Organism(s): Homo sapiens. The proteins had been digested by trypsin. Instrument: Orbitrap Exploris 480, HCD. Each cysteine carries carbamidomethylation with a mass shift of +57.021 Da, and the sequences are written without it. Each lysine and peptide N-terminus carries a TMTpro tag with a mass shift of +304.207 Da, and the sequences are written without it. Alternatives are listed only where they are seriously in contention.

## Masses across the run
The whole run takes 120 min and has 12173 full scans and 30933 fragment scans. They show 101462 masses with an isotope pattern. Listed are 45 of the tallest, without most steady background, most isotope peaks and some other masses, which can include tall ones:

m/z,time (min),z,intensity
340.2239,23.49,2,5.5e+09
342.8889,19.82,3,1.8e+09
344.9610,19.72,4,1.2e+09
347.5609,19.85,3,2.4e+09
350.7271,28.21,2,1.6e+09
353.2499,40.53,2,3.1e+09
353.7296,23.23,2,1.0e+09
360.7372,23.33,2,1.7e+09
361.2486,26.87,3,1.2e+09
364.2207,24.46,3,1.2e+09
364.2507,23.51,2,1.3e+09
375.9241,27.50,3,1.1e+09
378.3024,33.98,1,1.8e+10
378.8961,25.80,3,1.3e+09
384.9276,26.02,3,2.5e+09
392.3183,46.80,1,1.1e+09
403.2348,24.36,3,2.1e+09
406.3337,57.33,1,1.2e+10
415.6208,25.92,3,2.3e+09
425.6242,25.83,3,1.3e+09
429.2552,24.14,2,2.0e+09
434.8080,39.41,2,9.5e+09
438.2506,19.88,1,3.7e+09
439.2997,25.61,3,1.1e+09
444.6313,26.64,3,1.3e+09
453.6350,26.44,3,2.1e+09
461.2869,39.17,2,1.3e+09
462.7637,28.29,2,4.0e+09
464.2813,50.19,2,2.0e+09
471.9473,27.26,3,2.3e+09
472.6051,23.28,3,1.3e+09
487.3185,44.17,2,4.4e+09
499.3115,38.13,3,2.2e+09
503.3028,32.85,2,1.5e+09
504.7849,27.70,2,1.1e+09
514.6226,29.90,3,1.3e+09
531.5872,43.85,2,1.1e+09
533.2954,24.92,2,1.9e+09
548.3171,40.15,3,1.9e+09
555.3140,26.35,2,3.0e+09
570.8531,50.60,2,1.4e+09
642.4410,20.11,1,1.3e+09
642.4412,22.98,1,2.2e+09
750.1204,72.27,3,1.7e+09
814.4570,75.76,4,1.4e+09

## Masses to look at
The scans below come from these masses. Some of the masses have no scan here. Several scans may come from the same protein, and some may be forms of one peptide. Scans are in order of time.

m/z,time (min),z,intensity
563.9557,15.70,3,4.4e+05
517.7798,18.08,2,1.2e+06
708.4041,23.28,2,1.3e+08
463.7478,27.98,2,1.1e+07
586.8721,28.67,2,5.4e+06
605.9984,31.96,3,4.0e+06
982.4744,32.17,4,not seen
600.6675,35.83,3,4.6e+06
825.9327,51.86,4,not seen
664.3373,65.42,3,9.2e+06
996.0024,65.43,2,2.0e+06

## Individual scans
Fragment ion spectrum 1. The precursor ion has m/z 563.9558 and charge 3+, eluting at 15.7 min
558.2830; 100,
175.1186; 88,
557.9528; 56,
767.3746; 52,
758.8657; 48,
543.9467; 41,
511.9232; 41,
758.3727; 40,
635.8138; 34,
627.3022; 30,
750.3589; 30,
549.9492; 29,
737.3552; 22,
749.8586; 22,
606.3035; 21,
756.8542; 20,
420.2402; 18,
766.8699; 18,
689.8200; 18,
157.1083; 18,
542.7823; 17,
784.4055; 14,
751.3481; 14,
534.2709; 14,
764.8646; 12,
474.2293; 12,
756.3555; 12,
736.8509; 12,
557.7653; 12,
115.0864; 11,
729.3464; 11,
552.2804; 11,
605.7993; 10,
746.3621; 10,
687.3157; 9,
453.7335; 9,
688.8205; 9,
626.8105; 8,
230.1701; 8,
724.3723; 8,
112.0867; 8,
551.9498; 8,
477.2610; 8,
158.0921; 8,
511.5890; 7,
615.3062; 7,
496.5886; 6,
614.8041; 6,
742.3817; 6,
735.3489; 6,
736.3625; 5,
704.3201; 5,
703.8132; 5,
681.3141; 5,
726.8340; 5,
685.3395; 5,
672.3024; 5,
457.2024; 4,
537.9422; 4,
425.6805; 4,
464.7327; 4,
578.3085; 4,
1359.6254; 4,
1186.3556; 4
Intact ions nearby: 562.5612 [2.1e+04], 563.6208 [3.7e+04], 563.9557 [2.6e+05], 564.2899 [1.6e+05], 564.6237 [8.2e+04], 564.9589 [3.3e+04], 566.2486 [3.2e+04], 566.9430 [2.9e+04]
Candidate sequences:
* DGESGRPGRP(ox)GER: 70%
* something else: 30%
Protein: Collagen alpha-1(III) chain (COL3A1, P02461), if the peptide is right
Ions assigned:
112.0867 R-NH3 immonium
157.1083 y1-H2O
158.0921 y1-NH3
175.1186 y1
420.2402 b1
453.7335 b6++
457.2024 y4-NH3
474.2293 y4
477.2610 b2
534.2709 y10-NH3++
542.7823 y10++
557.9528 prec-H2O+++
558.2830 prec-NH3+++
578.3085 a3
606.3035 b3
626.8105 y12-H2O++
627.3022 y12-NH3++
635.8138 y12++
685.3395 b11-NH3++
749.8586 b12-NH3++
750.3589 b5
758.3727 b12++
767.3746 y7-NH3
784.4055 y7

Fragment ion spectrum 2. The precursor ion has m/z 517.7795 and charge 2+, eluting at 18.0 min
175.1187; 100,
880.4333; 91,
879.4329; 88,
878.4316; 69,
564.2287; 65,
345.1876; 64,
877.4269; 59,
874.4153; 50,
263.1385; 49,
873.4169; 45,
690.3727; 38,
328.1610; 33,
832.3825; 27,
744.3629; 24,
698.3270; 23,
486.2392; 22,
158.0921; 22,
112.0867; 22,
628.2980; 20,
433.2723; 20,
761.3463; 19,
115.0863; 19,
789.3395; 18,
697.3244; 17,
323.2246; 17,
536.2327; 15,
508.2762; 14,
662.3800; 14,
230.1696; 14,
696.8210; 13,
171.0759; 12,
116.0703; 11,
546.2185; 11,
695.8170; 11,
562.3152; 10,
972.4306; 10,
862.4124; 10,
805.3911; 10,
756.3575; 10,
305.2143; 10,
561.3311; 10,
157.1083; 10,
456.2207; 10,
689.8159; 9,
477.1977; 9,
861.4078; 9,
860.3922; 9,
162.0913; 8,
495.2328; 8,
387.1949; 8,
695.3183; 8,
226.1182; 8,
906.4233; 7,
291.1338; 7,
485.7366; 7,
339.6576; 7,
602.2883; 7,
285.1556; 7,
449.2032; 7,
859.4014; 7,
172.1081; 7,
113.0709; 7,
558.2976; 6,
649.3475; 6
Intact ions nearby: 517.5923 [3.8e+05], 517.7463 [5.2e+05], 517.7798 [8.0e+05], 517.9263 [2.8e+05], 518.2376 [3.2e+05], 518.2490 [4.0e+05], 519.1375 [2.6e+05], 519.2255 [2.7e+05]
Candidate sequences:
* GAAGEP(ox)GR: 50%
* something else: 50%
Protein: Collagen alpha-1(III) chain (COL3A1, P02461), if the peptide is right
Ions assigned:
112.0867 R-NH3 immonium
157.1083 y1-H2O
158.0921 y1-NH3
175.1187 y1
305.2143 tag ion
328.1610 y3-NH3
345.1876 y3
433.2723 b2
456.2207 y4-H2O
561.3311 b4
602.2883 y6
662.3800 a5
690.3727 b5

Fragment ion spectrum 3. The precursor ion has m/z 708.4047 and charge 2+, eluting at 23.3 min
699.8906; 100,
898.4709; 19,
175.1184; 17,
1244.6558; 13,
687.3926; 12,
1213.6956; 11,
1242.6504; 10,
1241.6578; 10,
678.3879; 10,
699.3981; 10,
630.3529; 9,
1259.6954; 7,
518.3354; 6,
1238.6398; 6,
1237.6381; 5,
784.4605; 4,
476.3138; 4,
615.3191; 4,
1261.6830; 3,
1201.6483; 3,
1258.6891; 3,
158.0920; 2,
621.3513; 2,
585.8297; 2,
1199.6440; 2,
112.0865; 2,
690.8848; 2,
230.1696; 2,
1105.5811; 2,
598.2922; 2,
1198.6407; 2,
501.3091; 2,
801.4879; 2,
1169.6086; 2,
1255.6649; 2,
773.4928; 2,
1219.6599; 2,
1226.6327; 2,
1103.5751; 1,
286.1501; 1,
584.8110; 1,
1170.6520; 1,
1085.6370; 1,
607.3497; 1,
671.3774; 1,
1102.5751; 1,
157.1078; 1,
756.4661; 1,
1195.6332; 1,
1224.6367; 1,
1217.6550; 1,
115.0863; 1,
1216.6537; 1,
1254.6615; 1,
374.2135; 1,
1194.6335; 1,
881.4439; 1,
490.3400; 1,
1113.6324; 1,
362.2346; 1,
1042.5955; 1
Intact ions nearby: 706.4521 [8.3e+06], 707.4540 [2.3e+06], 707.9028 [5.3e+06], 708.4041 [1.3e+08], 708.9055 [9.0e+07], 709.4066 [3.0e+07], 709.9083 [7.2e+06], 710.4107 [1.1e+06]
Candidate sequences:
* GRP(ox)GLP(ox)GAAGAR: 75%
* something else: 25%
Protein: Collagen alpha-1(III) chain (COL3A1, P02461), if the peptide is right
Ions assigned:
112.0865 R-NH3 immonium
157.1078 y1-H2O
158.0920 y1-NH3
175.1184 y1
286.1501 y3-NH3
362.2346 b1
374.2135 y4
490.3400 a2
501.3091 b2-NH3
518.3354 b2
585.8297 b10++
598.2922 y7-NH3
615.3191 y7
621.3513 b11++
671.3774 b4-NH3
699.3981 prec-H2O++
699.8906 prec-NH3++
773.4928 a5
784.4605 b5-NH3
801.4879 b5
881.4439 y10-NH3
898.4709 y10
1042.5955 b8
1085.6370 a9
1113.6324 b9
1170.6520 b10

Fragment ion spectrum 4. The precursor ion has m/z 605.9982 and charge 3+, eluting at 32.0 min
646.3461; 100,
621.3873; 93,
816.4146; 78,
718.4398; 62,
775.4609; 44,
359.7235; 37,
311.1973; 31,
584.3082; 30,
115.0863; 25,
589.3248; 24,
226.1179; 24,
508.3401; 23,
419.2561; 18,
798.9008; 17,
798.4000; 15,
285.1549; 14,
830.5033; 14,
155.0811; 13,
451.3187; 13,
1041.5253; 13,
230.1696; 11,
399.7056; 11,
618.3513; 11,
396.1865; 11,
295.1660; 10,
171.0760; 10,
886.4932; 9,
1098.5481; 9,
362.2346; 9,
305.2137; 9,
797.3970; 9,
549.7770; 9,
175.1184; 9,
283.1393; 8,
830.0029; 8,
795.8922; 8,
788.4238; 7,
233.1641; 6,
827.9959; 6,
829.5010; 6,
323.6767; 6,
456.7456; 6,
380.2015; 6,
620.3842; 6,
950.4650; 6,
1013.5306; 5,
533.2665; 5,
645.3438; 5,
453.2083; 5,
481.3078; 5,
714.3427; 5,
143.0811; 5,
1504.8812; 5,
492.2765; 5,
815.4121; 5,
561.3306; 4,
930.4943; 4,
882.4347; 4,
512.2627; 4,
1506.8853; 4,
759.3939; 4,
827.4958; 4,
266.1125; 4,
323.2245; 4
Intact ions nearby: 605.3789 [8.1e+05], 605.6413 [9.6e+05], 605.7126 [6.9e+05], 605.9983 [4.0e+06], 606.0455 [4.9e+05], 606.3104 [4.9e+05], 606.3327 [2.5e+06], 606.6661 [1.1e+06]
Candidate sequences:
* GGP(ox)GGP(ox)GPQGPP(ox)GK: 75%
* something else: 25%
Protein: Collagen alpha-1(III) chain (COL3A1, P02461), if the peptide is right
Ions assigned:
143.0811 internal GP(ox)-CO
155.0811 internal GP
171.0760 internal GP(ox)
226.1179 internal PQ
283.1393 internal GPQ
305.2137 tag ion
311.1973 y3++
359.7235 y4++
362.2346 b1
396.1865 internal P(ox)GPQ
419.2561 b2
451.3187 y1
453.2083 internal P(ox)GPQG
492.2765 y7-NH3++
508.3401 y2
561.3306 a4
589.3248 b4
618.3513 a5
621.3873 y3
646.3461 b5
718.4398 y4
759.3939 b6
775.4609 y5
788.4238 a7
798.4000 b7-H2O
816.4146 b7
886.4932 y6-NH3
1013.5306 a9
1041.5253 b9
1098.5481 b10

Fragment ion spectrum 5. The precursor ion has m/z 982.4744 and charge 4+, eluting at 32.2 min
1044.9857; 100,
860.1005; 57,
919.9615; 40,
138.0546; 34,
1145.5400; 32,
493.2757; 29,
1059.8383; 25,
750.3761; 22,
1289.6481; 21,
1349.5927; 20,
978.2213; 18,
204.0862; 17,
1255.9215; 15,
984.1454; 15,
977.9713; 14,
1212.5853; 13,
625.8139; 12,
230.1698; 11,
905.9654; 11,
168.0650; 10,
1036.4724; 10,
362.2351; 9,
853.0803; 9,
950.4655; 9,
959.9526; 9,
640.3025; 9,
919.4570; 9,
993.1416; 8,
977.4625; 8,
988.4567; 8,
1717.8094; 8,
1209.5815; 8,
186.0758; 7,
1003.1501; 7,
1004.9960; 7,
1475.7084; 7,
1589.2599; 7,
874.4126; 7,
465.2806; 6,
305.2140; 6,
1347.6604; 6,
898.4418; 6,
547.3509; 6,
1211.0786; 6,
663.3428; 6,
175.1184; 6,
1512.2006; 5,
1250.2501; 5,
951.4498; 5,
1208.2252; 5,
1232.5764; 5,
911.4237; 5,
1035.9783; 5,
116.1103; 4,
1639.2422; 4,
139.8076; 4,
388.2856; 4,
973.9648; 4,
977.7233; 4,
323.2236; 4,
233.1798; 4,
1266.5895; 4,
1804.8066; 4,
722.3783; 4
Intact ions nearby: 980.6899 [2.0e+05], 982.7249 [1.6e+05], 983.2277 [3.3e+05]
Candidate sequences:
* GMP(ox)GSP(ox)GGP(ox)GSDGKP(ox)GPP(ox)GSQGESGRP(ox)GP(ox)PGPSGPR: 40%
* something else: 60%
Protein: Collagen alpha-1(III) chain (COL3A1, P02461), if the peptide is right
Ions assigned:
175.1184 y1
305.2140 tag ion
362.2351 b1
465.2806 a2
493.2757 b2
625.8139 y13++
640.3025 y20+++
663.3428 b4
722.3783 a5
750.3761 b5
860.1005 y24+++
898.4418 y25+++
911.4237 y19++
919.9615 b14++
950.4655 y10
959.9526 y20++
977.4625 b8
977.9713 prec-H2O++++
978.2213 prec-NH3++++
984.1454 y28+++
988.4567 y21++
993.1416 b26+++
1003.1501 y29+++
1004.9960 b16++
1035.9783 y22-H2O++
1036.4724 y22-NH3++
1044.9857 y22++
1059.8383 y31+++
1145.5400 y34+++
1289.6481 y24++
1349.5927 b12
1475.7084 y28++
1589.2599 y31++
1717.8094 y34++
1804.8066 y19-NH3

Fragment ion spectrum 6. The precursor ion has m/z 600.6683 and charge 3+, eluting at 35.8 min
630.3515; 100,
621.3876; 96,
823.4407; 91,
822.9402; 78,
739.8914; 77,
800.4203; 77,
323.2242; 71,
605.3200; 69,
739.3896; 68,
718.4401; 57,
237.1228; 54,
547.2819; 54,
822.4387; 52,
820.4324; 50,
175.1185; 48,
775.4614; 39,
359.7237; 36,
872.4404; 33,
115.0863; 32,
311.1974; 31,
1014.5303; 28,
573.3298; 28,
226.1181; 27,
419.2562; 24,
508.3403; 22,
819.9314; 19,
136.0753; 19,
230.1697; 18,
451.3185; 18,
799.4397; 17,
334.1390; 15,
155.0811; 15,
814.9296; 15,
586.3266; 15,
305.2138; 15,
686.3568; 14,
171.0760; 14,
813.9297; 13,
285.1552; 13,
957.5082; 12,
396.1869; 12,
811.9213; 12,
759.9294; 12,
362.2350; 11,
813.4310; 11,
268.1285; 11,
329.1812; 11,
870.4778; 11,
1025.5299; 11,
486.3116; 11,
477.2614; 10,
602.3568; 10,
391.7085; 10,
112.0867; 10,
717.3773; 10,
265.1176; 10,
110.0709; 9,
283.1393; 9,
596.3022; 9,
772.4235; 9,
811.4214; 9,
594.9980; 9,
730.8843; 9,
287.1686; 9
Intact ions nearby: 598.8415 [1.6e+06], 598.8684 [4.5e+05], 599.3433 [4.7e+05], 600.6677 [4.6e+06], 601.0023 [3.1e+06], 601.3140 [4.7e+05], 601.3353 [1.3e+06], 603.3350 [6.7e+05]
Candidate sequences:
* GGPGGP(ox)GPQGPP(ox)GK: 75%
* something else: 25%
Protein: Collagen alpha-1(III) chain (COL3A1, P02461), if the peptide is right
Ions assigned:
268.1285 internal P(ox)GP
283.1393 internal GPQ
305.2138 tag ion
311.1974 y3++
359.7237 y4++
362.2350 b1
396.1869 internal P(ox)GPQ
419.2562 b2
451.3185 y1
508.3403 y2
573.3298 b4
602.3568 a5
621.3876 y3
630.3515 b5
718.4401 y4
772.4235 a7
775.4614 y5
800.4203 b7
1025.5299 b9

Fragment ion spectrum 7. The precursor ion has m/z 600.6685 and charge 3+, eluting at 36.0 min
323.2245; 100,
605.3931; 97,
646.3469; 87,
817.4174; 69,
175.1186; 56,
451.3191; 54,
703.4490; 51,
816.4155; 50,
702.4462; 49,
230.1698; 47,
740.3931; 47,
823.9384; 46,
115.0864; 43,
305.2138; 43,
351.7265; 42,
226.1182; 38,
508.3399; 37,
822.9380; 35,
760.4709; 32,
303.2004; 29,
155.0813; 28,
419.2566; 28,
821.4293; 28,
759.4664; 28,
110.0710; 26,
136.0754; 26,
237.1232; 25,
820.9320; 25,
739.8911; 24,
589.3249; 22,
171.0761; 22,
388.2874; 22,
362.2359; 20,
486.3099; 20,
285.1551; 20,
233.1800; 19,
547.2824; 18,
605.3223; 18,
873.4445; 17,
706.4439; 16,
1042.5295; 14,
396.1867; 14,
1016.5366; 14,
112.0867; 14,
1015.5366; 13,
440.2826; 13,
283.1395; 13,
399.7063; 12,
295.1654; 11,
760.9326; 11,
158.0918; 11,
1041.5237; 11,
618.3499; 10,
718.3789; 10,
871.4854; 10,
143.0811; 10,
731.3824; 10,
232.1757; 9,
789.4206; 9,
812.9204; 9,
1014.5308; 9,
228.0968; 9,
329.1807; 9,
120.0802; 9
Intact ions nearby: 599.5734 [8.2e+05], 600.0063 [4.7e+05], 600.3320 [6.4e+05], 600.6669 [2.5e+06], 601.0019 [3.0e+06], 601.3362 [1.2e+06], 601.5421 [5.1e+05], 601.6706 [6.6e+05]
Candidate sequences:
* GGP(ox)GGP(ox)GPQGPPGK: 75%
* something else: 25%
Protein: Collagen alpha-1(III) chain (COL3A1, P02461), if the peptide is right
Ions assigned:
228.0968 internal GP(ox)G
283.1395 internal GPQ
303.2004 y3++
305.2138 tag ion
351.7265 y4++
362.2359 b1
396.1867 internal P(ox)GPQ
419.2566 b2
451.3191 y1
508.3399 y2
589.3249 b4
605.3931 y3
618.3499 a5
646.3469 b5
702.4462 y4
759.4664 y5
816.4155 b7
1041.5237 b9

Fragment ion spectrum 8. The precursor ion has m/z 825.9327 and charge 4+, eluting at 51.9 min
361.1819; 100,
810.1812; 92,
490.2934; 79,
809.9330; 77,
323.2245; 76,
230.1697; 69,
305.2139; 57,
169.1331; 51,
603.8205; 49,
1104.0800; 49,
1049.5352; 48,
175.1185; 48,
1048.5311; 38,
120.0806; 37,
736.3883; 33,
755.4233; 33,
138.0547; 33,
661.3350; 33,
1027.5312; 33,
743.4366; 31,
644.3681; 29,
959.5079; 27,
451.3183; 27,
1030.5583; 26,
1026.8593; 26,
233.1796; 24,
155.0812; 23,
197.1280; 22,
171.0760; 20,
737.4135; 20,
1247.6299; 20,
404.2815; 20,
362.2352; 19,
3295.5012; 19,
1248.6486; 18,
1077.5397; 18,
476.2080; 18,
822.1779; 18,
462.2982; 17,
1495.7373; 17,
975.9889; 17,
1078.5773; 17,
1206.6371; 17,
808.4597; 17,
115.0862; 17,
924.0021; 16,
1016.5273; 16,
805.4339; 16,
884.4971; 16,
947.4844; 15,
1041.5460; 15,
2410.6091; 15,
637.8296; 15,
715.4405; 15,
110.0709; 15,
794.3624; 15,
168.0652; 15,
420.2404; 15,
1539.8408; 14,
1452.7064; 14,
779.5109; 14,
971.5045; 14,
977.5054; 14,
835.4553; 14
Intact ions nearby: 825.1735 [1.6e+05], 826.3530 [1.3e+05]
Candidate sequences:
* GQPGVM(ox)GFP(ox)GP(ox)KGNDGAP(ox)GKNGER: 35%
* something else: 65%
Protein: Collagen alpha-1(III) chain (COL3A1, P02461), if the peptide is right
Ions assigned:
120.0806 F immonium
175.1185 y1
305.2139 tag ion
361.1819 y3
362.2352 b1
462.2982 a2
490.2934 b2
644.3681 b4
715.4405 a5
736.3883 y16+++
743.4366 b5
809.9330 prec-CH4SO++++
810.1812 prec-CH4SO++++ M+1
947.4844 b7
1030.5583 b8-CH4SO
1048.5311 b15++
1077.5397 b8-NH3
1104.0800 y16++

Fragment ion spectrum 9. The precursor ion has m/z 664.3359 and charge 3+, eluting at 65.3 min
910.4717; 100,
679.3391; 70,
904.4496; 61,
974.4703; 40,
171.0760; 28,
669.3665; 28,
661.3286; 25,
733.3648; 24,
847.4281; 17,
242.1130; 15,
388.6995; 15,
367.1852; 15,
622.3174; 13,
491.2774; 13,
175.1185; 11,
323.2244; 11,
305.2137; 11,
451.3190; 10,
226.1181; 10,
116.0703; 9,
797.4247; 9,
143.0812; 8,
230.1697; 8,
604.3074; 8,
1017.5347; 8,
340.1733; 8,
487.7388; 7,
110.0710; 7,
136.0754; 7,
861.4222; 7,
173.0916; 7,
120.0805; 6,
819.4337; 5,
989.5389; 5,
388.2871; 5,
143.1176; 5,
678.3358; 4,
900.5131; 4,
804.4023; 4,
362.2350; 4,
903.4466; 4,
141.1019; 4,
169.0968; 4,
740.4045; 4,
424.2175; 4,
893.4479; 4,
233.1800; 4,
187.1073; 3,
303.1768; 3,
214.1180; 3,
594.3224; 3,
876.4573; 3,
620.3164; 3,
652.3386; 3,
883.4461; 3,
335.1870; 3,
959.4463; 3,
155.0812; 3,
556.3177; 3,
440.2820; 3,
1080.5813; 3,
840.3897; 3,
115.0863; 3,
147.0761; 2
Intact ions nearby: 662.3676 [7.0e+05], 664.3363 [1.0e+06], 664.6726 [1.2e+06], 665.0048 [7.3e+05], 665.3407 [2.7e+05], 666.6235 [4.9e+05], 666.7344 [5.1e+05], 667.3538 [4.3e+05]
Candidate sequences:
* GEMGPAGIP(ox)GAP(ox)GLM(ox)GAR: 90%
Protein: Collagen alpha-1(III) chain (COL3A1, P02461)
Ions assigned:
141.1019 internal PA-CO
143.0812 internal P(ox)G-CO
155.0812 internal GP
169.0968 internal PA
171.0760 internal P(ox)G
175.1185 y1
226.1181 internal GPA
242.1130 internal P(ox)GA
303.1768 y3
305.2137 tag ion
335.1870 y7-CH4SO++
362.2350 b1
367.1852 y7++
487.7388 y10++
491.2774 b2
556.3177 y6-CH4SO
594.3224 a3
604.3074 b3-H2O
620.3164 y6
622.3174 b3
661.3286 b4-H2O
669.3665 y7-CH4SO
679.3391 b4
733.3648 y7
740.4045 y8-CH4SO
797.4247 y9-CH4SO
804.4023 y8
819.4337 a6
847.4281 b6
861.4222 y9
876.4573 a7
904.4496 b7
910.4717 y10-CH4SO
974.4703 y10
989.5389 a8
1017.5347 b8
1080.5813 y12-CH4SO

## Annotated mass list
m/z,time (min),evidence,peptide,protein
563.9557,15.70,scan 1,DGESGRPGRP(ox)GER (uncertain),"COL3A1, if the peptide is right"
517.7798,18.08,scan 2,GAAGEP(ox)GR (only a guess),"COL3A1, if the peptide is right"
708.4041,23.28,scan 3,GRP(ox)GLP(ox)GAAGAR (uncertain),"COL3A1, if the peptide is right"
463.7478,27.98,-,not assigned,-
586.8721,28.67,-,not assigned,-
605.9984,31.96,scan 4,GGP(ox)GGP(ox)GPQGPP(ox)GK (uncertain),"COL3A1, if the peptide is right"
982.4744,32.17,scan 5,GMP(ox)GSP(ox)GGP(ox)GSDGKP(ox)GPP(ox)GSQGESGRP(ox)GP(ox)PGPSGPR (only a guess),"COL3A1, if the peptide is right"
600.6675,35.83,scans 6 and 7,GGPGGP(ox)GPQGPP(ox)GK (uncertain),"COL3A1, if the peptide is right"
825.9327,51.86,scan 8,GQPGVM(ox)GFP(ox)GP(ox)KGNDGAP(ox)GKNGER (only a guess),"COL3A1, if the peptide is right"
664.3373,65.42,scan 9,GEMGPAGIP(ox)GAP(ox)GLM(ox)GAR,COL3A1
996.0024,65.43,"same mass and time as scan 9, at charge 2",GEMGPAGIP(ox)GAP(ox)GLM(ox)GAR,COL3A1